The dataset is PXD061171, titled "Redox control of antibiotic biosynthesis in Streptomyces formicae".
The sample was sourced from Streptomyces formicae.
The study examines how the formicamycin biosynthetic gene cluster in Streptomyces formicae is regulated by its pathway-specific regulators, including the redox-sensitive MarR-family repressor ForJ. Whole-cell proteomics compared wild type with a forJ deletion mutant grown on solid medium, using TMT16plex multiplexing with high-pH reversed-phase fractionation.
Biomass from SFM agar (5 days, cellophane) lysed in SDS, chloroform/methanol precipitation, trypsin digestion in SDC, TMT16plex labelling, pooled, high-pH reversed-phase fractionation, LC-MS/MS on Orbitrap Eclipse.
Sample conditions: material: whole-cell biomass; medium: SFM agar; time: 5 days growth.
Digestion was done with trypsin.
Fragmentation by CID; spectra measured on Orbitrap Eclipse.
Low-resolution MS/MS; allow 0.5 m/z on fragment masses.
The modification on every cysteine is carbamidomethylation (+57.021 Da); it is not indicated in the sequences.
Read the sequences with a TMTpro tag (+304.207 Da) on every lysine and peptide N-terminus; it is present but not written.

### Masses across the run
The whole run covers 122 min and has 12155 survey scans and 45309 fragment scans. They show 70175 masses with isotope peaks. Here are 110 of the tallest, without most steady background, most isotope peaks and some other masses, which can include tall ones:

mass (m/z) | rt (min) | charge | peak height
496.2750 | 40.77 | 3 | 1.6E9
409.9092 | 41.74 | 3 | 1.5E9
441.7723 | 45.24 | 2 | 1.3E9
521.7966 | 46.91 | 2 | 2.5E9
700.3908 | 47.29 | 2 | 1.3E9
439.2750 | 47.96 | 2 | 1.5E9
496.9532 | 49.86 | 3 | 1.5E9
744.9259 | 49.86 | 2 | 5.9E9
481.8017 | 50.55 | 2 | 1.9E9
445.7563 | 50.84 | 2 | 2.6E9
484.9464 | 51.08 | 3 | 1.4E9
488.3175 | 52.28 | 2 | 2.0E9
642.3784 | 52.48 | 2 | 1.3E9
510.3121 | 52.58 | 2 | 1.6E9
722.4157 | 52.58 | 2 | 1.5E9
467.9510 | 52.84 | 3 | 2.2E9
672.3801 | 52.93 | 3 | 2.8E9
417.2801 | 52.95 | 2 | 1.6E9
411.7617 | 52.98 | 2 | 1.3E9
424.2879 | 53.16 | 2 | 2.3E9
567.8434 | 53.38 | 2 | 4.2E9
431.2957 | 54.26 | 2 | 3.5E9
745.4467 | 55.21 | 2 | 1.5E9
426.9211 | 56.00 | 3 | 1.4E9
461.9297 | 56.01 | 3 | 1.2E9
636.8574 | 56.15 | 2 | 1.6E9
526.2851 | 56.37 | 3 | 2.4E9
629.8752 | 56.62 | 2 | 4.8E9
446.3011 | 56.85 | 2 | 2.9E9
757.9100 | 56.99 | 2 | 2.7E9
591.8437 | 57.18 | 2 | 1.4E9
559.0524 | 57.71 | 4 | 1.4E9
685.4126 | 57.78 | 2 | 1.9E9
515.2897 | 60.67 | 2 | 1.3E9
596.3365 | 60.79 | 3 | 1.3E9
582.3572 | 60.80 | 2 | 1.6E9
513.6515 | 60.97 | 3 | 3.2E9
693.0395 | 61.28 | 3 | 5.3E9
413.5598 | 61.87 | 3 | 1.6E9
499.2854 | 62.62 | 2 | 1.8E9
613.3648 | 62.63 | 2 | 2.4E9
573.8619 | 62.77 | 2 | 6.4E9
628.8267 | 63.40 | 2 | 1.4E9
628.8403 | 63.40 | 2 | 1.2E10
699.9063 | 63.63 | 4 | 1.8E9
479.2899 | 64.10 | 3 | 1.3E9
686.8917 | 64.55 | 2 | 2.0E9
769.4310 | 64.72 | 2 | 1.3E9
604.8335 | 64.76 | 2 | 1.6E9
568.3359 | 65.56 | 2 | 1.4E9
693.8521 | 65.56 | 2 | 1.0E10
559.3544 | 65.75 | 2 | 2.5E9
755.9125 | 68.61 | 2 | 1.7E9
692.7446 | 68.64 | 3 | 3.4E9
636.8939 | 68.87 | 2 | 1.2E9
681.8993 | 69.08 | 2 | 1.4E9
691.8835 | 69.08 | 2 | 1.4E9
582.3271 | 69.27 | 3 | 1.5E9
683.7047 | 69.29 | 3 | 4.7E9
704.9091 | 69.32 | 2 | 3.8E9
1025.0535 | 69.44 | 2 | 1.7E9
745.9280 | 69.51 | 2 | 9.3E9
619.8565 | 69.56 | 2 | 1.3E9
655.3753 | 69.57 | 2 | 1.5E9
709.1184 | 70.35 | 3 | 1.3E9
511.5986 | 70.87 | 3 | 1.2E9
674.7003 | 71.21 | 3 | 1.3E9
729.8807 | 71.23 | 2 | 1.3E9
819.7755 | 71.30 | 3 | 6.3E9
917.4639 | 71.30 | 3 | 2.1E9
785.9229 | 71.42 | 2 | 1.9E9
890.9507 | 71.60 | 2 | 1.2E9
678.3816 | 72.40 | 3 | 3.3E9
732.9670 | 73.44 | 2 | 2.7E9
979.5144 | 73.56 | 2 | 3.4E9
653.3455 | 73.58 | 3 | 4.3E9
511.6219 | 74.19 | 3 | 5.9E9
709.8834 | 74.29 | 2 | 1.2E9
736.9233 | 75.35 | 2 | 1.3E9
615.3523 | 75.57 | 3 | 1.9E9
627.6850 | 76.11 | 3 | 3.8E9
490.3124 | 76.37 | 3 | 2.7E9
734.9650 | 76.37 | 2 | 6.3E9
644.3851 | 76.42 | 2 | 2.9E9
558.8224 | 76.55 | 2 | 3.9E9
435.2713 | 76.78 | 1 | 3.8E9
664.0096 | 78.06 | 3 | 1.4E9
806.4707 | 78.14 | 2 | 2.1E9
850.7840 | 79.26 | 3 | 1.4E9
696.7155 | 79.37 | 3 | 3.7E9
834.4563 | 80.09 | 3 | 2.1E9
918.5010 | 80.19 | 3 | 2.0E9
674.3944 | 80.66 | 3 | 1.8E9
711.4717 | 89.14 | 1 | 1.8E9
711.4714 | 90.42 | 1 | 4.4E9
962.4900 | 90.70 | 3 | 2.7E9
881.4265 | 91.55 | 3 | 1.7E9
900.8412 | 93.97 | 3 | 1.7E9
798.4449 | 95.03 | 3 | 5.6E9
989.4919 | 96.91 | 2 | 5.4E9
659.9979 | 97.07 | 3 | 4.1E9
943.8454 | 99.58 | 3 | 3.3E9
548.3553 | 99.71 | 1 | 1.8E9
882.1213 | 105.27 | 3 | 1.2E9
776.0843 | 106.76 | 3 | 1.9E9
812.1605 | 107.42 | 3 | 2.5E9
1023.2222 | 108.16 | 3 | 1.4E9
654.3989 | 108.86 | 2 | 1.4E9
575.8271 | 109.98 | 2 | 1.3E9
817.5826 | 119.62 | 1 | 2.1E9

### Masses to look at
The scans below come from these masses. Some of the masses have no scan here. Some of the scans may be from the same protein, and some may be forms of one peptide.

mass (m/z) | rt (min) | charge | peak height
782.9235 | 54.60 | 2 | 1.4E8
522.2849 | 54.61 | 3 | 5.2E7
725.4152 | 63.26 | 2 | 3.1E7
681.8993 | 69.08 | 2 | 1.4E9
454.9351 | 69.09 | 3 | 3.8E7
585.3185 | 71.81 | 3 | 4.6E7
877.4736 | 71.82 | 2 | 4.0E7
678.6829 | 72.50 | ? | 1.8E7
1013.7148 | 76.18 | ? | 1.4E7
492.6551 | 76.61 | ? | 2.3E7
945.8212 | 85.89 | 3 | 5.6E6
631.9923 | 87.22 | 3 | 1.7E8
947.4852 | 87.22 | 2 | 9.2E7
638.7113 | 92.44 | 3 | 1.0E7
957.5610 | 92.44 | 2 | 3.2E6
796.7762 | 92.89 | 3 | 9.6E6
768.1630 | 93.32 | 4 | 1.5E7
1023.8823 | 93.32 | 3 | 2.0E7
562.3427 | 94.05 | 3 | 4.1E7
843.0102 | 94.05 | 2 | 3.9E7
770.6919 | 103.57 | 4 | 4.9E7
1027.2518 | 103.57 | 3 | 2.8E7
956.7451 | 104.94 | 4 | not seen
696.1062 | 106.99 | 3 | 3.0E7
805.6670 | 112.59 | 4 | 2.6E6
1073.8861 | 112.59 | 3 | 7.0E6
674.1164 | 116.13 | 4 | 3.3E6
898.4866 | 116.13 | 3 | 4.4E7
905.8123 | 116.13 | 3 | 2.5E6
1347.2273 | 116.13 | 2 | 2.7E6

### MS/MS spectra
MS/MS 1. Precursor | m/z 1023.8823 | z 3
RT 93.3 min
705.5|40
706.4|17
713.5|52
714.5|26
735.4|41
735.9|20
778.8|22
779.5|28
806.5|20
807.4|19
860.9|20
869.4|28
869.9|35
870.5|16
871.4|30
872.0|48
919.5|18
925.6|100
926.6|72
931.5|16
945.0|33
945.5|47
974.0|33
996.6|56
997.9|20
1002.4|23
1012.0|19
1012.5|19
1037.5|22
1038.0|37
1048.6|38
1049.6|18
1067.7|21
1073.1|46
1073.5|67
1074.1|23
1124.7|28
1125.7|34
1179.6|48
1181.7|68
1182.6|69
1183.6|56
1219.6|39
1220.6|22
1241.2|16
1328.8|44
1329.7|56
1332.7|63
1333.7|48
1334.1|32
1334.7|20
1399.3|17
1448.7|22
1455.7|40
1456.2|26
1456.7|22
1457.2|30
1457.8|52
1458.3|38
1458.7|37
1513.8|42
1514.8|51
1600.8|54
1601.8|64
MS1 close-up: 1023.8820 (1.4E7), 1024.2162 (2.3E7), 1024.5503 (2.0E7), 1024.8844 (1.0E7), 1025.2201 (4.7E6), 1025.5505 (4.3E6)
Assignment: VSVDTLEGNLHSGQFGGAAPDALAALVR
ID confidence: almost certain
Protein: Catalyzes the cleavage of p-aminobenzoyl-glutamate to p-aminobenzoate and glutamate, subunit A (KY5_0868, A0A291Q315)
Peaks accounted for: 925.6 [y9]; 926.6 [y9 13C]; 1181.7 [y13]; 1073.5 [b19(2+)]; 1601.8 [y17 13C]; 1332.7 [b10]; 996.6 [y10]; 1600.8 [y17]; 713.5 [y7]; 945.5 [b15(2+)]; 1328.8 [y14]; 1513.8 [y16]; 735.4 [b11(2+)]; 705.5 [b4]; 1219.6 [b9]; 1048.6 [b7]; 869.9 [y18(2+)]; 1334.1 [y27(2+)]; 871.4 [b14(2+)]; 1124.7 [y12]; 714.5 [y7 13C]; 1002.4 [b17(2+) or y21-H2O(2+)]; 1220.6 [b9 13C]; 1448.7 [b27(2+)]; 1037.5 [b18(2+)]; 1067.7 [y11]; 806.5 [b5]; 1012.0 [y21(2+)]; 1049.6 [b7 13C]; 919.5 [b6]; 706.4 [b4 13C]

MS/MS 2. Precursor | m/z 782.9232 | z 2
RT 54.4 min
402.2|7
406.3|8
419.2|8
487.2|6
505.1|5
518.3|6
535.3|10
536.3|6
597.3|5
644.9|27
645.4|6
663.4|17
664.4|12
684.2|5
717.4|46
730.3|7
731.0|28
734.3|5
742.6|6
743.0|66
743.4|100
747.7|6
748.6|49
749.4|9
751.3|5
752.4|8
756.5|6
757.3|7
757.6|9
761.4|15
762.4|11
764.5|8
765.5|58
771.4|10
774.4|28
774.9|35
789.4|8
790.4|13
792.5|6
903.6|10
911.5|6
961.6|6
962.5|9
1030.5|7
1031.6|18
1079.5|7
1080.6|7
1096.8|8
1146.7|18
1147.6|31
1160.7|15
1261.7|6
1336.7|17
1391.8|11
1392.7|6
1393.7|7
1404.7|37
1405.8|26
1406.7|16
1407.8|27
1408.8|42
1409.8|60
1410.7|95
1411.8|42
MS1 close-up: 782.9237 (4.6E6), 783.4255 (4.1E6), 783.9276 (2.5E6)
Assignment: TEQIGQGQPFR
ID confidence: highly likely
Protein: Catalyzes the cleavage of p-aminobenzoyl-glutamate to p-aminobenzoate and glutamate, subunit A (KY5_0868, A0A291Q315)
Peaks accounted for: 774.9 [p-NH3(2+)]; 1146.7 [b8]; 663.4 [b3]; 535.3 [b2]; 789.4 [y7]; 419.2 [y3]; 406.3 [b1]; 402.2 [y3-NH3]; 1030.5 [y9]; 961.6 [b6]; 645.4 [b3-H2O]

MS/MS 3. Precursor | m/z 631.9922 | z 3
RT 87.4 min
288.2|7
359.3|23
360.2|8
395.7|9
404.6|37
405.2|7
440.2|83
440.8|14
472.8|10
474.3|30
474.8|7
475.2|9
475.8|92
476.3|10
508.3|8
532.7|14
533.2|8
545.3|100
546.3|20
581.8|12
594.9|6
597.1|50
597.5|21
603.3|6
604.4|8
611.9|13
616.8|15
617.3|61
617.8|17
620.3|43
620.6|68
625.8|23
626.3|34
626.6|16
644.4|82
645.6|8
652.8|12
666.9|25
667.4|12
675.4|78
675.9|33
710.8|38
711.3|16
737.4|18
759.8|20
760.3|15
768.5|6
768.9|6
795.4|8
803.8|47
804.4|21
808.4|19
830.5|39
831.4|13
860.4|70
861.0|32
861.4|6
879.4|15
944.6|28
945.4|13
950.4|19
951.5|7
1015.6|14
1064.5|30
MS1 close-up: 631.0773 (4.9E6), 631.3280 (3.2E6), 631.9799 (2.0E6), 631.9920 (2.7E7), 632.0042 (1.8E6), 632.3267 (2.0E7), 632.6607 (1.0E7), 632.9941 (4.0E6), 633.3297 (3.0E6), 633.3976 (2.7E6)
Assignment: SESEAAANWVADALR
ID confidence: almost certain
Protein: Catalyzes the cleavage of p-aminobenzoyl-glutamate to p-aminobenzoate and glutamate, subunit A (KY5_0868, A0A291Q315)
Peaks accounted for: 545.3 [y5]; 475.8 [b7(2+)]; 644.4 [y6]; 675.4 [b10(2+)]; 860.4 [b14(2+)]; 803.8 [b13(2+)]; 830.5 [y7]; 710.8 [b11(2+)]; 1064.5 [b8]; 474.3 [y4]; 944.6 [y8]; 625.8 [b9(2+)]; 359.3 [y3]; 546.3 [y5 13C]; 808.4 [b5]; 950.4 [b7]; 737.4 [b4]; 616.8 [b9-H2O(2+)]; 879.4 [b6]; 1015.6 [y9]; 532.7 [b8(2+)]; 945.4 [y8 13C]; 831.4 [y7 13C]; 472.8 [y8(2+)]; 645.6 [y6 13C]; 508.3 [y9(2+)]; 360.2 [y3 13C]; 288.2 [y2]; 951.5 [b7 13C]; 768.5 [b12(2+)]

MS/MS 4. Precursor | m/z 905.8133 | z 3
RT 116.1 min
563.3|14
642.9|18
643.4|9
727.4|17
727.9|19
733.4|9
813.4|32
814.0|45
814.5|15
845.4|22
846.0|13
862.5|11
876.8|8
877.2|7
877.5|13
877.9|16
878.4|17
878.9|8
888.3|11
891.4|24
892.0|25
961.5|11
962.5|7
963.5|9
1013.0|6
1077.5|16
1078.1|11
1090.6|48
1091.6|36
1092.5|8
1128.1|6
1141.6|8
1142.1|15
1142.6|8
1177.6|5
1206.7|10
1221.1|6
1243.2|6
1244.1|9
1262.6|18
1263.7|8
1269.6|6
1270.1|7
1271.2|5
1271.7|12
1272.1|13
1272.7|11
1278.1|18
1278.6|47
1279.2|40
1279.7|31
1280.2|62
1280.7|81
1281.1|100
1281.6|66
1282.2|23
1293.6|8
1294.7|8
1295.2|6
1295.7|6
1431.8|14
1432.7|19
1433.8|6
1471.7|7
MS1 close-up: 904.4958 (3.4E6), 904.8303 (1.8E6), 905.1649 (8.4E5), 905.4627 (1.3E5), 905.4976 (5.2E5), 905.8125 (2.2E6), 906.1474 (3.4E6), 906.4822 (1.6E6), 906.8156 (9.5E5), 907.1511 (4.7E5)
Assignment: ETVVTEALDLLDEVGLETVSTR and a sodium ion in place of a proton (+21.982 Da), position not fixed by the fragments
ID confidence: about even
Protein: Transcriptional regulator, TetR family (KY5_7556c, A0A291QM63), if the peptide is right
Peaks accounted for: 1090.6 [y10]; 1091.6 [y10 13C]; 813.4 [b12(2+)]; 845.4 [y8-NH3]; 878.4 [b13(2+)]; 1077.5 [b17(2+)]; 563.3 [y5]; 1431.8 [y13]; 961.5 [y9]; 862.5 [y8]; 963.5 [b6]; 733.4 [b4]; 876.8 [y16(2+)]; 1141.6 [y21(2+)]; 962.5 [y9 13C]

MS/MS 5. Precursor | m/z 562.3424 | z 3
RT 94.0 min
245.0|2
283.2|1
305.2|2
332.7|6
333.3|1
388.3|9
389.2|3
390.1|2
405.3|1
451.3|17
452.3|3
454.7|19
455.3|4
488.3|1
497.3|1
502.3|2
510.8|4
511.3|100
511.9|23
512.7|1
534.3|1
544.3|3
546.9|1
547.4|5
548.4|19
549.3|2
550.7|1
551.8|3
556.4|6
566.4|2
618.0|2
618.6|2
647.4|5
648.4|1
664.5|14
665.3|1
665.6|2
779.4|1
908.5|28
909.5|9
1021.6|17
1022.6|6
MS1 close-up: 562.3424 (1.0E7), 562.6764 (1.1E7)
Assignment: FVLDELVNK
ID confidence: almost certain
Protein: Trigger factor (tig, A0A291Q7S0)
Peaks accounted for: 511.3 [y6(2+) or b6(2+)]; 908.5 [b5]; 548.4 [y2-NH3]; 454.7 [b5(2+)]; 451.3 [y1]; 1021.6 [y6 or b6]; 664.5 [y3 or b3]; 909.5 [b5 13C]; 556.4 [p-H2O(3+)]; 547.4 [y2-H2O]; 551.8 [b7-H2O(2+)]; 549.3 [y2-NH3 13C]

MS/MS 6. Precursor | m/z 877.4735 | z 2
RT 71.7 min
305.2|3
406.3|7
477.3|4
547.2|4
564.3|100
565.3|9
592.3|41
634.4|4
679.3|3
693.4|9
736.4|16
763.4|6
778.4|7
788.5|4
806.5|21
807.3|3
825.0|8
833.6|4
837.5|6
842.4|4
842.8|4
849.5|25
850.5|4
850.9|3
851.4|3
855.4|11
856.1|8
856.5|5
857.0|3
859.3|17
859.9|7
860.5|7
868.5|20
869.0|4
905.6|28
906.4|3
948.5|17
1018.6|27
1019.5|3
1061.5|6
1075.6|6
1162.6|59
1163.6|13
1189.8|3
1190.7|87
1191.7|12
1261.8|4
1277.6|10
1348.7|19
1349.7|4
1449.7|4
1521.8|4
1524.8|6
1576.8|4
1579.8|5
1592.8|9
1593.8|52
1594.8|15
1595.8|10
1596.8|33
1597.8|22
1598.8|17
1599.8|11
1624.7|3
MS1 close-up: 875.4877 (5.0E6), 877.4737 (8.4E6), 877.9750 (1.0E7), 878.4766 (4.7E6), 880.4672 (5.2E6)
Assignment: TADTIVIGDAGNFR
ID confidence: almost certain
Protein: Catalyzes the cleavage of p-aminobenzoyl-glutamate to p-aminobenzoate and glutamate, subunit A (KY5_0868, A0A291Q315)
Peaks accounted for: 564.3 [y5]; 1190.7 [b9]; 1162.6 [y11]; 592.3 [b3]; 905.6 [b6]; 1018.6 [b7]; 849.5 [y8]; 806.5 [b5]; 868.5 [p-H2O(2+)]; 1348.7 [y13]; 948.5 [y9]; 736.4 [y7]; 1163.6 [y11 13C]; 1191.7 [b9 13C]; 1277.6 [y12]; 565.3 [y5 13C]; 693.4 [b4]; 778.4 [a5]; 406.3 [b1]; 1061.5 [y10]; 1075.6 [b8]; 1579.8 [b13]; 1261.8 [b10]; 788.5 [b5-H2O]; 1349.7 [y13 13C]; 850.5 [y8 13C]; 477.3 [b2]; 547.2 [y5-NH3]; 679.3 [y6]; 305.2 [y2-NH3]; 1019.5 [b7 13C]; 906.4 [b6 13C]

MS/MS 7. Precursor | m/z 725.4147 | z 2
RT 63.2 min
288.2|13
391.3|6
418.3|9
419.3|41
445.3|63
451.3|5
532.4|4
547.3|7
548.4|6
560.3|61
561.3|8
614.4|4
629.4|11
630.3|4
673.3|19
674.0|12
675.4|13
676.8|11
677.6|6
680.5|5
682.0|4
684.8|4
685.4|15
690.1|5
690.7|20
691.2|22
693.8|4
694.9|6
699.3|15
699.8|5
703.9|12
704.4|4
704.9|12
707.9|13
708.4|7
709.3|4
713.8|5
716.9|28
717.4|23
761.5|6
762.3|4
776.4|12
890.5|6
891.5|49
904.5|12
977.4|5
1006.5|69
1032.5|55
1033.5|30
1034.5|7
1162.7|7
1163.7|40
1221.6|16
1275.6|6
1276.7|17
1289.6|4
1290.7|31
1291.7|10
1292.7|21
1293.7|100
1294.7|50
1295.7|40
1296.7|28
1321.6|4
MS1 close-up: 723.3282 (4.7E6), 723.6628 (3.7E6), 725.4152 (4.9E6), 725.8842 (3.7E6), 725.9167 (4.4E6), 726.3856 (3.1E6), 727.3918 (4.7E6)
Assignment: LETIQSGEIR
ID confidence: more likely than not
Protein: ABC-type polar-amino-acid transporter (KY5_6689, A0A291QJK2), if the peptide is right
Peaks accounted for: 1032.5 [y9]; 717.4 [p-NH3(2+)]; 288.2 [y2]; 418.3 [b1]; 547.3 [b2]; 1162.7 [b8]; 761.5 [b4]; 1275.6 [b9]

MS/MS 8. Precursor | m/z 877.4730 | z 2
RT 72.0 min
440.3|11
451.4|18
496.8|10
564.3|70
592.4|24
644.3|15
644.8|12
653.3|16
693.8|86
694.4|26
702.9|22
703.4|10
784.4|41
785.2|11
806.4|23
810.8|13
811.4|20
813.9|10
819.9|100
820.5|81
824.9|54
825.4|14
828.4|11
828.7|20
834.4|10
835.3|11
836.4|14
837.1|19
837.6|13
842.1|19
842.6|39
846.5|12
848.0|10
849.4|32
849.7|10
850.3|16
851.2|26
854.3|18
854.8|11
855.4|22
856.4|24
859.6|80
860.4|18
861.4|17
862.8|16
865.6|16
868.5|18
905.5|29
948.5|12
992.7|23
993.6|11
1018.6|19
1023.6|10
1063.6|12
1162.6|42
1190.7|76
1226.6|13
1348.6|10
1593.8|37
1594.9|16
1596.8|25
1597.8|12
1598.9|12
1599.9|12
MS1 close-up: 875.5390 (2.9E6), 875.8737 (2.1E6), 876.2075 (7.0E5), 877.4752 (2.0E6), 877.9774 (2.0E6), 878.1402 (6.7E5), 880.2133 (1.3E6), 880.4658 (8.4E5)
The same precursor as scan 6 and at about the same time. The peaks in common include that scan's b5, b6, b7, b9, y8, y9, y11 and y13.
Assignment: TADTIVIGDAGNFR
ID confidence: almost certain
Protein: Catalyzes the cleavage of p-aminobenzoyl-glutamate to p-aminobenzoate and glutamate, subunit A (KY5_0868, A0A291Q315)
Peaks accounted for: 1190.7 [b9]; 564.3 [y5 or a3]; 1162.6 [y11]; 849.4 [y8]; 905.5 [b6]; 592.4 [b3]; 806.4 [b5]; 1018.6 [b7]; 868.5 [p-H2O(2+)]; 948.5 [y9]; 1348.6 [y13]

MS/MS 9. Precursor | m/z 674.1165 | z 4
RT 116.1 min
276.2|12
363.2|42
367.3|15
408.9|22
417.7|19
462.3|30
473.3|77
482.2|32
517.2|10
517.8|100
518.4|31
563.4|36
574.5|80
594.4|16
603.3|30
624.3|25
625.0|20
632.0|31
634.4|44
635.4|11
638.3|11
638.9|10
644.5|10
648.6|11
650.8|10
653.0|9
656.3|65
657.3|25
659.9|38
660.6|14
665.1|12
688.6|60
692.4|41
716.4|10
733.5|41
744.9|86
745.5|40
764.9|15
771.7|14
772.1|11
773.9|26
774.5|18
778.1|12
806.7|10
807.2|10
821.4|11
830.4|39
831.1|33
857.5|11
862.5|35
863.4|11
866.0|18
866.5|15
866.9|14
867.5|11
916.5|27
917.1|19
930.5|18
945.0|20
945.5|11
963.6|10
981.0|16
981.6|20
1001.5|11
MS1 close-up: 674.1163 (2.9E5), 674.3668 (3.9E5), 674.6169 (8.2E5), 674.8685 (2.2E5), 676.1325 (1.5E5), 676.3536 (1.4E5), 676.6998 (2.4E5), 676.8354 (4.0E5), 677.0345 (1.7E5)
Assignment: ETVVTEALDLLDEVGLETVSTR
ID confidence: almost certain
Protein: Transcriptional regulator, TetR family (KY5_7556c, A0A291QM63)
Peaks accounted for: 744.9 [b11(2+)]; 634.4 [b3]; 363.2 [y3]; 692.4 [y6]; 733.5 [b4]; 830.4 [y15(2+)]; 659.9 [y12(2+)]; 563.4 [y5]; 862.5 [y8]; 603.3 [y11(2+)]; 462.3 [y4]; 916.5 [b14(2+)]; 773.9 [y14(2+)]; 945.0 [b15(2+)]; 866.0 [y16(2+)]; 930.5 [y17(2+)]; 981.0 [y18(2+)]; 276.2 [y2]; 635.4 [b3 13C]; 1001.5 [b16(2+)]; 863.4 [y8 13C]; 963.6 [b6]; 716.4 [y13(2+)]

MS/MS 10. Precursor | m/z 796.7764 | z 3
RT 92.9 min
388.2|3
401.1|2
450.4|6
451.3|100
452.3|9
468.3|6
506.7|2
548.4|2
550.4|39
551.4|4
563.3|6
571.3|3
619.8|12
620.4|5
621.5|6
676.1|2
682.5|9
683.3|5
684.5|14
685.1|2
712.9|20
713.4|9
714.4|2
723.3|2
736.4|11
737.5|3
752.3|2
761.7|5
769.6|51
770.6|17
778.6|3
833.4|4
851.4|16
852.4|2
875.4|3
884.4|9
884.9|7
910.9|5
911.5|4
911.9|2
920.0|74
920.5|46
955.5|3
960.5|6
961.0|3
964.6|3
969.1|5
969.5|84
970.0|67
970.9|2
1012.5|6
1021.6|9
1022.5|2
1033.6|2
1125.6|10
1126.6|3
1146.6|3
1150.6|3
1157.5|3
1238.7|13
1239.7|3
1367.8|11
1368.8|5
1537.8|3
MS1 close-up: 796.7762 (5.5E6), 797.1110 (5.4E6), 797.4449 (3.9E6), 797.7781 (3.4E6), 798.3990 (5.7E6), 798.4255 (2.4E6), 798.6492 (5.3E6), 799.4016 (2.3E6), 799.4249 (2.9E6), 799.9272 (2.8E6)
Assignment: YTIGSGELLEGIDDAVK
ID confidence: almost certain
Protein: Trigger factor (tig, A0A291Q7S0)
Peaks accounted for: 451.3 [y1]; 969.5 [b16(2+)]; 920.0 [b15(2+)]; 769.6 [b12(2+)]; 550.4 [y2]; 712.9 [b11(2+)]; 851.4 [y5]; 684.5 [b10(2+)]; 1238.7 [b9]; 619.8 [b9(2+)]; 1367.8 [b10]; 736.4 [y4]; 1125.6 [b8]; 1021.6 [y7]; 452.3 [y1 13C]; 884.4 [b14(2+)]; 682.5 [b3]; 621.5 [y3]; 563.3 [b8(2+)]; 468.3 [b1]; 1012.5 [b7]; 1368.8 [b10 13C]; 833.4 [y5-H2O]; 1239.7 [b9 13C]; 1126.6 [b8 13C]; 1537.8 [b12]; 1150.6 [y8]; 964.6 [y6]; 737.5 [y4 13C]; 875.4 [b14-H2O(2+)]; 1022.5 [y7 13C]; 852.4 [y5 13C]

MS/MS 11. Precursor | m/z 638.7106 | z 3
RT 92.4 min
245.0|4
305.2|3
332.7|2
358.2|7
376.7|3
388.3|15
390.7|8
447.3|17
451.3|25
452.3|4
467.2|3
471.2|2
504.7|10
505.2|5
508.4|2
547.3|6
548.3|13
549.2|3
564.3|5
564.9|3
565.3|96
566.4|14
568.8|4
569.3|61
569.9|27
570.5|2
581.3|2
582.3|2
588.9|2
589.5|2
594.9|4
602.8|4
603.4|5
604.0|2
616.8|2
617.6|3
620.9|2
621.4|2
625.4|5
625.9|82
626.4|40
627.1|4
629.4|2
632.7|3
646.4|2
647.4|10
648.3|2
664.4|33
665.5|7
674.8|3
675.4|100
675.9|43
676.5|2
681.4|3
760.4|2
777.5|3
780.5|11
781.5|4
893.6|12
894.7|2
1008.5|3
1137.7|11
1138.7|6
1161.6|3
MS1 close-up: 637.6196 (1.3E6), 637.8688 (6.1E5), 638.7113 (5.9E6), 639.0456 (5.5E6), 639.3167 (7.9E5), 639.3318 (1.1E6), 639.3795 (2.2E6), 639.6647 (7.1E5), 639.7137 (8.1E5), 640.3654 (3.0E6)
Relative to scan 5, this peptide measures about 229.10 Da heavier. The peaks in common include that scan's y1. Shifted by that mass, divided by the ion's charge: that scan's b5 to 1137.7 (b7 here), b5(2+) to 569.3 (b7(2+) here).
Assignment: TQFVLDELVNK
ID confidence: almost certain
Protein: Trigger factor (tig, A0A291Q7S0)
Peaks accounted for: 675.4 [b9(2+)]; 565.3 [y2]; 625.9 [b8(2+)]; 569.3 [b7(2+)]; 664.4 [y3]; 451.3 [y1]; 447.3 [b5(2+)]; 566.4 [y2 13C]; 548.3 [y2-NH3]; 893.6 [b5]; 780.5 [b4]; 1137.7 [b7]; 504.7 [b6(2+)]; 647.4 [y3-NH3]; 390.7 [b4(2+)]; 665.5 [y3 13C]; 1138.7 [b7 13C]; 452.3 [y1 13C]; 781.5 [b4 13C]; 1008.5 [b6]; 549.2 [y2-NH3 13C]; 681.4 [b3]; 777.5 [y4]; 332.7 [y3(2+)]; 894.7 [b5 13C]; 648.3 [y3-NH3 13C]; 646.4 [y3-H2O]

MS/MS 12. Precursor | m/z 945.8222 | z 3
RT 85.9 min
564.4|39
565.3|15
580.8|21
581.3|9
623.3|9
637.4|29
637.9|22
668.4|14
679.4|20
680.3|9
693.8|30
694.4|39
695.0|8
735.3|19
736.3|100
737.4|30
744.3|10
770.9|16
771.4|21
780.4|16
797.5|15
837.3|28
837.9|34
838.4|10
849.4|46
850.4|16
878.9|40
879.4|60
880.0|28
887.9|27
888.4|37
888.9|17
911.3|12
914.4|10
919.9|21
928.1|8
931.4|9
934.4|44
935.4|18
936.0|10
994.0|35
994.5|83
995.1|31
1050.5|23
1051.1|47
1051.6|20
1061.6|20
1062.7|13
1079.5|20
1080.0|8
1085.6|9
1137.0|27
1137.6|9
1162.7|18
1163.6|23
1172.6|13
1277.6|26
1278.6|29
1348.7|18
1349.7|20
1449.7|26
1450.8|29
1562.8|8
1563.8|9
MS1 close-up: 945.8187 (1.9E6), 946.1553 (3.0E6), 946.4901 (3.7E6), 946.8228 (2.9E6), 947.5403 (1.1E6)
Relative to scan 6, the neutral mass is about 1081.51 Da heavier. Shared peaks include that scan's y5, y6, y7, y8, y10, y11, y12 and y13.
Assignment: YAEEHPELLTADTIVIGDAGNFR
ID confidence: almost certain
Protein: Catalyzes the cleavage of p-aminobenzoyl-glutamate to p-aminobenzoate and glutamate, subunit A (KY5_0868, A0A291Q315)
Peaks accounted for: 736.3 [y7]; 994.5 [b15(2+)]; 849.4 [y8]; 934.4 [b5]; 878.9 [b13-H2O(2+)]; 564.4 [y5]; 888.4 [b13(2+)]; 837.9 [b12(2+)]; 693.8 [b9(2+)]; 737.4 [y7 13C]; 637.4 [b8(2+)]; 1277.6 [y12]; 1449.7 [y14]; 1050.5 [b16(2+)]; 580.8 [b7(2+)]; 1061.6 [y10]; 679.4 [y6]; 935.4 [b5 13C]; 1348.7 [y13]; 1162.7 [y11]; 850.4 [y8 13C]; 780.4 [b11(2+) or b4-NH3]; 770.9 [b11-H2O(2+)]; 565.3 [y5 13C]; 797.5 [b4]; 668.4 [b3]; 1062.7 [y10 13C]; 744.3 [b10(2+)]; 680.3 [y6 13C]; 1563.8 [y15 13C]; 931.4 [y9-NH3]; 1562.8 [y15]

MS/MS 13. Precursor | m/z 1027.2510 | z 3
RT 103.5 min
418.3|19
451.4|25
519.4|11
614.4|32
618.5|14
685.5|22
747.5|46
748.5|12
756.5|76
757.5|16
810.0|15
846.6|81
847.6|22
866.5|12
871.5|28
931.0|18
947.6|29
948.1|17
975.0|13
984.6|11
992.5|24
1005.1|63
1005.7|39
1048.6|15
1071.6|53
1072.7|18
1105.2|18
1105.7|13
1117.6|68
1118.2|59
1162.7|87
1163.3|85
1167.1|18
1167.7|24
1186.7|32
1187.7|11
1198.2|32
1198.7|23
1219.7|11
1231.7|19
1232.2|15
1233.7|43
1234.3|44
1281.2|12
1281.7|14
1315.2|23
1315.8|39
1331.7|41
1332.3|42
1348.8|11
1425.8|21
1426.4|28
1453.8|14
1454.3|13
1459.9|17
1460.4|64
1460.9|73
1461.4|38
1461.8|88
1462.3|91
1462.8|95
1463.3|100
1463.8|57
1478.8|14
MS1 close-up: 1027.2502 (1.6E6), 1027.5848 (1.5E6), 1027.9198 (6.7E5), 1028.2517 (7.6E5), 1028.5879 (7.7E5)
Assignment: LTVEVPFEELKDSLDAAYK
ID confidence: almost certain
Protein: Trigger factor (tig, A0A291Q7S0)
Peaks accounted for: 1461.8 [b10]; 1162.7 [b15(2+)]; 846.6 [b5]; 756.5 [y4]; 1117.6 [y14(2+)]; 1005.1 [b12(2+)]; 1071.6 [y7]; 747.5 [b4]; 1233.7 [b17(2+)]; 1331.7 [y18(2+)]; 614.4 [y2]; 1198.2 [b16(2+)]; 1186.7 [y8]; 947.6 [b11(2+)]; 871.5 [y5]; 451.4 [y1]; 1315.2 [b18(2+)]; 847.6 [b5 13C]; 685.5 [y3]; 418.3 [b1]; 1231.7 [y16(2+)]; 1167.1 [y15(2+)]; 1105.2 [b14(2+)]; 931.0 [y11(2+)]; 757.5 [y4 13C]; 1048.6 [b13(2+)]; 810.0 [y9(2+)]; 618.5 [b3]; 1281.7 [y17(2+)]; 748.5 [b4 13C]; 866.5 [y10(2+)]; 1219.7 [b8]; 984.6 [y6]; 1187.7 [y8 13C]; 1348.8 [b9]; 519.4 [b2]

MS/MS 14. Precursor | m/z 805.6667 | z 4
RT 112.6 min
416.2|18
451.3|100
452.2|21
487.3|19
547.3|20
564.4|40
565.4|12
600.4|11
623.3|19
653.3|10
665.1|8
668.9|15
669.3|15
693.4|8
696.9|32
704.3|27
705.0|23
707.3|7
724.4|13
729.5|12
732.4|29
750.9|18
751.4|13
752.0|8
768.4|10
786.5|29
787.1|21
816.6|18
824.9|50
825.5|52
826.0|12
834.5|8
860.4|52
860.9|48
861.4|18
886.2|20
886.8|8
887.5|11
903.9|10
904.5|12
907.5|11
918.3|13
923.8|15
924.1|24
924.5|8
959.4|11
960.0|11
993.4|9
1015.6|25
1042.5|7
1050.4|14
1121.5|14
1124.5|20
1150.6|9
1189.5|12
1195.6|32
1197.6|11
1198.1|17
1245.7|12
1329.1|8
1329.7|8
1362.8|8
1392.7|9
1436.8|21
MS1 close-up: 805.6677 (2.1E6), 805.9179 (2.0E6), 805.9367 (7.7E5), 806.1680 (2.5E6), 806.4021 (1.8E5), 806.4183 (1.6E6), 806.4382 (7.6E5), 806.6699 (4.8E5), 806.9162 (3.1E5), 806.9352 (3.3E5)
Assignment: ELPSLDDDFAQLASEFDTLDELK
ID confidence: highly likely
Protein: Trigger factor (tig, A0A291Q7S0)
Peaks accounted for: 451.3 [y1]; 860.4 [b13(2+)]; 824.9 [b12(2+)]; 564.4 [y2]; 786.5 [y11(2+)]; 452.2 [y1 13C]; 547.3 [b2]; 750.9 [y10(2+)]; 1189.5 [b8]; 565.4 [y2 13C]; 1197.6 [b19-H2O(2+)]; 959.4 [b6]; 903.9 [b14(2+)]; 768.4 [b11(2+)]; 693.4 [y3]; 707.3 [y9(2+)]; 1042.5 [b16(2+)]

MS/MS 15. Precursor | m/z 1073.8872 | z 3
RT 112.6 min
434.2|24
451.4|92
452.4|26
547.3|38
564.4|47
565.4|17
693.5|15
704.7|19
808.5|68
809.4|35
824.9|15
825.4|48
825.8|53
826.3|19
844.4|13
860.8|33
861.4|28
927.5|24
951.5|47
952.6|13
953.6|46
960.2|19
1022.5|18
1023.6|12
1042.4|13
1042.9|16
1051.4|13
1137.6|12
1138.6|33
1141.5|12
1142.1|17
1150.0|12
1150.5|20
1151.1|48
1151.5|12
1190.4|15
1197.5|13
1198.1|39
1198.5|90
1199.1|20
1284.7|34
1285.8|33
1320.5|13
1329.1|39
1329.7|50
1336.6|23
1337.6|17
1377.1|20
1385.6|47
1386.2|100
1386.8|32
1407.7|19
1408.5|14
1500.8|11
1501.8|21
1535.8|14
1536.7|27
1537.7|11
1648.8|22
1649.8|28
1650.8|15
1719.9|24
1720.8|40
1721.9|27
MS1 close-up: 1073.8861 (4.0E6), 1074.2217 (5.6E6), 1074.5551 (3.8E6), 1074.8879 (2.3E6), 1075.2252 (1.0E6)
Same neutral mass as scan 14, in a different charge state and at about the same time. Recurring here: that scan's b2, b12(2+), b13(2+), b16(2+), y1, y2 and y3.
Assignment: ELPSLDDDFAQLASEFDTLDELK
ID confidence: almost certain
Protein: Trigger factor (tig, A0A291Q7S0)
Peaks accounted for: 451.4 [y1]; 808.5 [y4]; 825.4 [b12(2+)]; 564.4 [y2]; 1385.6 [b22(2+)]; 547.3 [b2]; 809.4 [y4 13C]; 1284.7 [y8]; 860.8 [b13(2+)]; 1285.8 [y8 13C]; 1649.8 [b12 13C]; 452.4 [y1 13C]; 434.2 [b1]; 1719.9 [b13]; 1336.6 [b9]; 1648.8 [b12]; 1150.5 [b18(2+)]; 1407.7 [b10]; 1022.5 [y6]; 1337.6 [b9 13C]; 565.4 [y2 13C]; 693.5 [y3]; 1535.8 [b11]; 844.4 [b5]; 1042.4 [b16(2+)]; 1197.5 [b19-H2O(2+)]; 1023.6 [y6 13C]; 1137.6 [y7]; 1500.8 [y10]

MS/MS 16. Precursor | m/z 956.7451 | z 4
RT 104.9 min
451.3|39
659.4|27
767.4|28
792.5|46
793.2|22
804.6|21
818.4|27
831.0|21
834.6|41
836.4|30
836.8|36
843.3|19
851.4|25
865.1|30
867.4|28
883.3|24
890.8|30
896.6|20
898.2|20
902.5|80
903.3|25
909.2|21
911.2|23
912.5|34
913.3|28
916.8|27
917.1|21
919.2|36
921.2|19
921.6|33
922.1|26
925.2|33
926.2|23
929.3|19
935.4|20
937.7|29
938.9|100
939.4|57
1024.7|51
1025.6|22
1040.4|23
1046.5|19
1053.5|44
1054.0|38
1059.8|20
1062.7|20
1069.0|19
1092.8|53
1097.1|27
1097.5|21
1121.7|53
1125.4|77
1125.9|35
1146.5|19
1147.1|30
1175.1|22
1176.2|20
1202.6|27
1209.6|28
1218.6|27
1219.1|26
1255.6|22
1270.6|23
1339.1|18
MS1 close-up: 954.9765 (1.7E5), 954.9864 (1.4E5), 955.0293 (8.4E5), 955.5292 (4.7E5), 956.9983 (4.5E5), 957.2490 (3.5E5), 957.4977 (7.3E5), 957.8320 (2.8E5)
Assignment: VDGEVLEDGVASGVSYTIGSGELLEGIDDAVK with a sodium ion in place of a proton (+21.982 Da) (unlocalised)
ID confidence: about even
Protein: Trigger factor (tig, A0A291Q7S0), if the peptide is right
Peaks accounted for: 1053.5 [y17(2+)]; 451.3 [y1]; 921.6 [y15(2+)]; 865.1 [y14(2+)]; 1097.1 [y18(2+)]; 1219.1 [y21(2+)]; 851.4 [y5]; 793.2 [y12(2+)]; 1175.1 [y20(2+)]; 804.6 [b5]; 1146.5 [y19(2+)]; 1046.5 [b7]

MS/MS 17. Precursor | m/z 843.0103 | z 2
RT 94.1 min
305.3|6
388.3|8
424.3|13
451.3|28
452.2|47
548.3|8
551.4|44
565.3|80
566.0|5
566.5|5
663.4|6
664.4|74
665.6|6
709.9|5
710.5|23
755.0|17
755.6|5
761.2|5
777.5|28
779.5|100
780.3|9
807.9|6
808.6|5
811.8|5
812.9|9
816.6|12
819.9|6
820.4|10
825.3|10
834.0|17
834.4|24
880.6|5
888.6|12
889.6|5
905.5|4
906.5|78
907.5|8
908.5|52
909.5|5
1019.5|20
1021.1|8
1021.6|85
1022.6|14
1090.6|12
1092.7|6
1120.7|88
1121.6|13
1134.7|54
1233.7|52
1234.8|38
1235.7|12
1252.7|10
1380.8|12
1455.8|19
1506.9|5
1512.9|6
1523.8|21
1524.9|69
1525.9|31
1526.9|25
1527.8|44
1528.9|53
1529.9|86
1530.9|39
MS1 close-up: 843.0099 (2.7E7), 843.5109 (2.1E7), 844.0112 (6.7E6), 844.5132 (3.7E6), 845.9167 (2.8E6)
Relative to scan 11, the neutral mass is about 229.10 Da lighter. Shared peaks include that scan's y1, y2 and y4. Moved by the same mass: scan 11's b3 to 452.2 (b1 here), b4 to 551.4 (b2 here), b6 to 779.5 (b4 here), b7 to 908.5 (b5 here).
Assignment: FVLDELVNK
ID confidence: almost certain
Protein: Trigger factor (tig, A0A291Q7S0)
Peaks accounted for: 779.5 [b4]; 1120.7 [b7]; 1021.6 [y6]; 565.3 [y2]; 906.5 [y5]; 664.4 [y3 or b3]; 1134.7 [y7]; 1233.7 [y8]; 908.5 [b5]; 452.2 [b1]; 551.4 [b2]; 777.5 [y4]; 451.3 [y1]; 834.0 [p-H2O(2+)]; 1022.6 [y6 13C]; 1121.6 [b7 13C]; 424.3 [a1]; 888.6 [y5-H2O]; 548.3 [y2-NH3]; 907.5 [y5 13C]; 1092.7 [a7]; 909.5 [b5 13C]

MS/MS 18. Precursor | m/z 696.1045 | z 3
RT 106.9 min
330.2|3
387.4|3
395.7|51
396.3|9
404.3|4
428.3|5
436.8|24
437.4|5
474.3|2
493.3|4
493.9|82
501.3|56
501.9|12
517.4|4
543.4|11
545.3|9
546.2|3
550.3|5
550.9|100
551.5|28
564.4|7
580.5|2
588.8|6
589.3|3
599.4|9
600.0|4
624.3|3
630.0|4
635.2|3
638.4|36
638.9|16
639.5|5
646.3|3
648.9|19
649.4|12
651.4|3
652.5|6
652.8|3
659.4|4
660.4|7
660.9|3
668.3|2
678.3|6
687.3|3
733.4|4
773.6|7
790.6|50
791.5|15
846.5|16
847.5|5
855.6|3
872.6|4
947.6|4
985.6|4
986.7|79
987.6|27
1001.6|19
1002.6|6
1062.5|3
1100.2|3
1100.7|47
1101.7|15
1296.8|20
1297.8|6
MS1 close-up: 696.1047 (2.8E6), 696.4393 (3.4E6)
Assignment: LLELVEVPVPEKL
ID confidence: almost certain
Protein: Trigger factor (tig, A0A291Q7S0)
Peaks accounted for: 550.9 [b7(2+)]; 493.9 [y6(2+)]; 986.7 [y6]; 501.3 [b6(2+)]; 395.7 [y4(2+)]; 790.6 [y4]; 1100.7 [b7]; 987.6 [y6 13C]; 1296.8 [b9]; 1001.6 [b6]; 1101.7 [b7 13C]; 791.5 [y4 13C]; 649.4 [b9(2+) or y9-NH3(2+)]; 543.4 [y7(2+)]; 773.6 [b4]; 564.4 [y2]; 660.4 [b3]; 1297.8 [b9 13C]; 1002.6 [b6 13C]

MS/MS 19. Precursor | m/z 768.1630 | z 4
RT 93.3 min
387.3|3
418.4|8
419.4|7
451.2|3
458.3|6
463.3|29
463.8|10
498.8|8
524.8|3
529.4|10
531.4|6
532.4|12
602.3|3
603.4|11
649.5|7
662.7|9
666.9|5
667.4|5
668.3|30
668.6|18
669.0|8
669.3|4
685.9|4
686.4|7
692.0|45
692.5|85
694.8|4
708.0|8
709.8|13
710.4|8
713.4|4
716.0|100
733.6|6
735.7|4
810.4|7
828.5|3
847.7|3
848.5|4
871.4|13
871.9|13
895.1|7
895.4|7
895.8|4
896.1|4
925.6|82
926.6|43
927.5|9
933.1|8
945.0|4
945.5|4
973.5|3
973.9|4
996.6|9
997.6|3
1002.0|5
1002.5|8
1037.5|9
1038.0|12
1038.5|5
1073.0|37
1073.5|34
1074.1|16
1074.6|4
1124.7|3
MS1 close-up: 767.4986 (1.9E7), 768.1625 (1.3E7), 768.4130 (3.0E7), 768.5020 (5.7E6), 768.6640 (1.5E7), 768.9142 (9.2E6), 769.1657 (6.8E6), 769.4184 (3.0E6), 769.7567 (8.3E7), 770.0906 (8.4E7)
The same neutral mass as scan 1, in a different charge state and at about the same time. Shared peaks include scan 1's b14(2+), b18(2+), y7, y9, y10 and y12.
Assignment: VSVDTLEGNLHSGQFGGAAPDALAALVR
ID confidence: highly likely
Protein: Catalyzes the cleavage of p-aminobenzoyl-glutamate to p-aminobenzoate and glutamate, subunit A (KY5_0868, A0A291Q315)
Peaks accounted for: 925.6 [y9]; 926.6 [y9 13C]; 1073.0 [b19(2+)]; 463.3 [a2 or y9(2+)]; 871.9 [b14(2+)]; 1038.0 [b18(2+)]; 529.4 [y5]; 996.6 [y10]; 498.8 [y10(2+)]; 458.3 [y4]; 1002.0 [b17(2+)]; 713.4 [y7]; 828.5 [y8]; 973.5 [b16(2+)]; 997.6 [y10 13C]; 1124.7 [y12]; 387.3 [y3]

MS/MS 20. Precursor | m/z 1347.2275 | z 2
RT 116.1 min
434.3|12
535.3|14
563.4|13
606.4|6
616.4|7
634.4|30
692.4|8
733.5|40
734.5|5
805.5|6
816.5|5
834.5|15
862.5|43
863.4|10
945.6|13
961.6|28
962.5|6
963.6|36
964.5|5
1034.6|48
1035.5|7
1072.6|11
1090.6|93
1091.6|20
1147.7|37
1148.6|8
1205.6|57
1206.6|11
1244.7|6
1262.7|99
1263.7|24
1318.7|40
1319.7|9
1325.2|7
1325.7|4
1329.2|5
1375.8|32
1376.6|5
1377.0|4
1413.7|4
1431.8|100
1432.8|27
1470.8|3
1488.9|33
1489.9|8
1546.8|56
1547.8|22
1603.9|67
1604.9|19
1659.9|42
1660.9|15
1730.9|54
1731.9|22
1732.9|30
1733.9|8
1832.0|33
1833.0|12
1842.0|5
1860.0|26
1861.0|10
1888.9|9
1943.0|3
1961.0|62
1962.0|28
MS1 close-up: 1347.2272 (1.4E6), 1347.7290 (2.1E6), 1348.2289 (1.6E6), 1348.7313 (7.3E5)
Same neutral mass as scan 9, at another charge and at about the same time. Shared peaks include that scan's b3, b4, b6, y5, y6 and y8.
Assignment: ETVVTEALDLLDEVGLETVSTR
ID confidence: almost certain
Protein: Transcriptional regulator, TetR family (KY5_7556c, A0A291QM63)
Peaks accounted for: 1431.8 [y13]; 1262.7 [b9]; 1090.6 [y10]; 1603.9 [b12]; 1961.0 [y18]; 1205.6 [y11]; 1546.8 [y14]; 1730.9 [y16]; 1034.6 [b7]; 862.5 [y8]; 1659.9 [y15]; 1318.7 [y12]; 733.5 [b4]; 1147.7 [b8]; 963.6 [b6]; 1488.9 [b11]; 1832.0 [b14]; 1375.8 [b10]; 1732.9 [b13]; 634.4 [b3]; 1962.0 [y18 13C]; 961.6 [y9]; 1432.8 [y13 13C]; 1860.0 [y17]; 1263.7 [b9 13C]; 1731.9 [y16 13C]; 1547.8 [y14 13C]; 1091.6 [y10 13C]; 1604.9 [b12 13C]; 834.5 [b5]; 1660.9 [y15 13C]; 535.3 [b2]; 945.6 [b6-H2O]; 563.4 [y5]; 434.3 [b1]; 1833.0 [b14 13C]; 1072.6 [y10-H2O]; 1206.6 [y11 13C]; 1861.0 [y17 13C]; 863.4 [y8 13C]; 1319.7 [y12 13C]; 1888.9 [b15]; 692.4 [y6]; 1489.9 [b11 13C]; 1733.9 [b13 13C]; 1148.6 [b8 13C]; 616.4 [b3-H2O]; 1035.5 [b7 13C]; 805.5 [y7]; 962.5 [y9 13C]; 606.4 [a3]; 1244.7 [b9-H2O]; 734.5 [b4 13C]; 964.5 [b6 13C]; 816.5 [b5-H2O]; 1842.0 [y17-H2O]; 1413.7 [y13-H2O]; 1943.0 [y18-H2O]; 1470.8 [b11-H2O]

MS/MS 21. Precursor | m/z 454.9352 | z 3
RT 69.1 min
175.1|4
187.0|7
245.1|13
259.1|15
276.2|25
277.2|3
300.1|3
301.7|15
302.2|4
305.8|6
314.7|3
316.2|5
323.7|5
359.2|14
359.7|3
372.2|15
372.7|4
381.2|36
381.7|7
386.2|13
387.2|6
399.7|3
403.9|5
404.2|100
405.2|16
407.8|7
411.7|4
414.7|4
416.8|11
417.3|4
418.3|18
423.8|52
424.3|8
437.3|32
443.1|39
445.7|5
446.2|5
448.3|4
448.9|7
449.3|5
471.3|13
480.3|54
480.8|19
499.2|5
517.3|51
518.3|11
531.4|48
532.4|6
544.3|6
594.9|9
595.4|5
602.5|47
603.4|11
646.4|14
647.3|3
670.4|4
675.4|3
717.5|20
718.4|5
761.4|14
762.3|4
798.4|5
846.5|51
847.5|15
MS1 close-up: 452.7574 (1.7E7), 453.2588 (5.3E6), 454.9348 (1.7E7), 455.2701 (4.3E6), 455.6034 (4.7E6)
Assignment: LLADEIQTR
ID confidence: almost certain
Protein: Trigger factor (tig, A0A291Q7S0)
Peaks accounted for: 404.2 [y3]; 480.3 [b6(2+)]; 423.8 [b5(2+)]; 846.5 [b5]; 517.3 [y4]; 531.4 [b2]; 602.5 [b3]; 381.2 [y6(2+)]; 276.2 [y2]; 717.5 [b4]; 418.3 [b1]; 405.2 [y3 13C]; 259.1 [y4(2+) or y2-NH3]; 372.2 [y6-H2O(2+)]; 847.5 [b5 13C]; 301.7 [b3(2+)]; 646.4 [y5]; 761.4 [y6]; 359.2 [b4(2+)]; 471.3 [b6-H2O(2+)]; 386.2 [y3-H2O]; 416.8 [y7(2+)]; 518.3 [y4 13C]; 603.4 [b3 13C]; 594.9 [b8(2+)]; 532.4 [b2 13C]; 544.3 [b7(2+)]; 323.7 [y5(2+)]; 718.4 [b4 13C]; 175.1 [y1]; 762.3 [y6 13C]; 647.3 [y5 13C]

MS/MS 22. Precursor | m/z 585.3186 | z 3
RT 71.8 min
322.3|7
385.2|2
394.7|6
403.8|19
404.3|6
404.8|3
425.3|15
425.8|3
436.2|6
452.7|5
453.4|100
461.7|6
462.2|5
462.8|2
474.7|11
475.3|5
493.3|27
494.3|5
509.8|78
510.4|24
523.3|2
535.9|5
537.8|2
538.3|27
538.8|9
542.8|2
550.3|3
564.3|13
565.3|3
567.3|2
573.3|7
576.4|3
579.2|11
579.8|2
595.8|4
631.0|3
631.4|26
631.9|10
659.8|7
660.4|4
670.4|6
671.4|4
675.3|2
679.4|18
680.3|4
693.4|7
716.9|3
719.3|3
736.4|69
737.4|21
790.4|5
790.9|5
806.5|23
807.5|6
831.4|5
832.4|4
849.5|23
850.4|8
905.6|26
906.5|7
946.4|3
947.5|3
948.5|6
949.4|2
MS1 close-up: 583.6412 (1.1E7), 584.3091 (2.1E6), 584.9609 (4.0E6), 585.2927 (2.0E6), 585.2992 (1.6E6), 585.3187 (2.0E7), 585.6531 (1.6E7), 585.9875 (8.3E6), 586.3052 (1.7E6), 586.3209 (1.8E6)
The same neutral mass as scan 6, in a different charge state and at about the same time. Shared peaks include that scan's b4, b5, b6, y5, y6, y7, y8 and y9.
Assignment: TADTIVIGDAGNFR
ID confidence: almost certain
Protein: Catalyzes the cleavage of p-aminobenzoyl-glutamate to p-aminobenzoate and glutamate, subunit A (KY5_0868, A0A291Q315)
Peaks accounted for: 453.4 [b6(2+)]; 509.8 [b7(2+)]; 736.4 [y7]; 538.3 [b8(2+)]; 493.3 [y4]; 905.6 [b6]; 631.4 [b10(2+)]; 806.5 [b5]; 849.5 [y8]; 737.4 [y7 13C]; 403.8 [b5(2+)]; 679.4 [y6]; 425.3 [y8(2+)]; 564.3 [y5]; 474.7 [y9(2+)]; 850.4 [y8 13C]; 693.4 [b4]; 906.5 [b6 13C]; 322.3 [y2]; 807.5 [b5 13C]; 948.5 [y9]; 436.2 [y3]; 494.3 [y4 13C]; 680.3 [y6 13C]; 595.8 [b9(2+)]; 565.3 [y5 13C]; 949.4 [y9 13C]

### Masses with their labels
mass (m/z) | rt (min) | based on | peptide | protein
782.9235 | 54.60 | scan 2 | TEQIGQGQPFR | Catalyzes the cleavage of p-aminobenzoyl-glutamate to p-aminobenzoate and glutamate, subunit A (A0A291Q315)
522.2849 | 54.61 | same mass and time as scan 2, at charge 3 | TEQIGQGQPFR | Catalyzes the cleavage of p-aminobenzoyl-glutamate to p-aminobenzoate and glutamate, subunit A (A0A291Q315)
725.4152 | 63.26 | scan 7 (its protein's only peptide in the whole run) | LETIQSGEIR (uncertain) | ABC-type polar-amino-acid transporter (A0A291QJK2), if the peptide is right (rests on one peptide)
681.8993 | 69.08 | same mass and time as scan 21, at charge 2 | LLADEIQTR | tig
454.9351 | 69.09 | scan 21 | LLADEIQTR | tig
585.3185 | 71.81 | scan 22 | TADTIVIGDAGNFR | Catalyzes the cleavage of p-aminobenzoyl-glutamate to p-aminobenzoate and glutamate, subunit A (A0A291Q315)
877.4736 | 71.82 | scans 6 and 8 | TADTIVIGDAGNFR | Catalyzes the cleavage of p-aminobenzoyl-glutamate to p-aminobenzoate and glutamate, subunit A (A0A291Q315)
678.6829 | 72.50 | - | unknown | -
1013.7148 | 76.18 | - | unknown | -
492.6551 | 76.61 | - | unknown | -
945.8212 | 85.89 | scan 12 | YAEEHPELLTADTIVIGDAGNFR | Catalyzes the cleavage of p-aminobenzoyl-glutamate to p-aminobenzoate and glutamate, subunit A (A0A291Q315)
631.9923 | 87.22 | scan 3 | SESEAAANWVADALR | Catalyzes the cleavage of p-aminobenzoyl-glutamate to p-aminobenzoate and glutamate, subunit A (A0A291Q315)
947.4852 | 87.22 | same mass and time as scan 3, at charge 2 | SESEAAANWVADALR | Catalyzes the cleavage of p-aminobenzoyl-glutamate to p-aminobenzoate and glutamate, subunit A (A0A291Q315)
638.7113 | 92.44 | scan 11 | TQFVLDELVNK | tig
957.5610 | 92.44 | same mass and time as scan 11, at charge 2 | TQFVLDELVNK | tig
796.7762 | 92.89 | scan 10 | YTIGSGELLEGIDDAVK | tig
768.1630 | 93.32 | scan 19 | VSVDTLEGNLHSGQFGGAAPDALAALVR | Catalyzes the cleavage of p-aminobenzoyl-glutamate to p-aminobenzoate and glutamate, subunit A (A0A291Q315)
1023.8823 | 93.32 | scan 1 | VSVDTLEGNLHSGQFGGAAPDALAALVR | Catalyzes the cleavage of p-aminobenzoyl-glutamate to p-aminobenzoate and glutamate, subunit A (A0A291Q315)
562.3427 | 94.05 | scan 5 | FVLDELVNK | tig
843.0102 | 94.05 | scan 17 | FVLDELVNK | tig
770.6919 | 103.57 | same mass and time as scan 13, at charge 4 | LTVEVPFEELKDSLDAAYK | tig
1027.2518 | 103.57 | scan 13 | LTVEVPFEELKDSLDAAYK | tig
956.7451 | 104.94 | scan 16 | VDGEVLEDGVASGVSYTIGSGELLEGIDDAVK and a sodium ion in place of a proton (+21.982 Da), position not fixed by the fragments (only a guess) | tig, if the peptide is right
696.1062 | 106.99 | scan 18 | LLELVEVPVPEKL | tig
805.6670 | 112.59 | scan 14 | ELPSLDDDFAQLASEFDTLDELK | tig
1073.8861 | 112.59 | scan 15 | ELPSLDDDFAQLASEFDTLDELK | tig
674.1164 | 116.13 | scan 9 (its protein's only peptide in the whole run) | ETVVTEALDLLDEVGLETVSTR | Transcriptional regulator, TetR family (A0A291QM63) (rests on one peptide)
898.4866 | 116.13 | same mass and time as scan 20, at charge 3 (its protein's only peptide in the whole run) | ETVVTEALDLLDEVGLETVSTR | Transcriptional regulator, TetR family (A0A291QM63) (rests on one peptide)
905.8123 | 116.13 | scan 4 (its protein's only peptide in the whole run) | ETVVTEALDLLDEVGLETVSTR and a sodium ion in place of a proton (+21.982 Da), position not fixed by the fragments (only a guess) | Transcriptional regulator, TetR family (A0A291QM63), if the peptide is right (rests on one peptide)
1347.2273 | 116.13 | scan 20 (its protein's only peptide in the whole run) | ETVVTEALDLLDEVGLETVSTR | Transcriptional regulator, TetR family (A0A291QM63) (rests on one peptide)

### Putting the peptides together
- Scans 1, 2, 3, 6, 8, 12, 19 and 22: 5 peptides of Catalyzes the cleavage of p-aminobenzoyl-glutamate to p-aminobenzoate and glutamate, subunit A (KY5_0868, A0A291Q315). These scans cover residues 39-53, 166-188, 206-233 and 352-362 of its 451 residues.
- Scans 5, 10, 11, 13, 14, 15, 17, 18 and 21: 7 peptides of Trigger factor (tig, A0A291Q7S0). These scans cover residues 15-33, 188-204, 241-263, 290-310 and 354-364 of its 462 residues. Scan 16 may belong here too.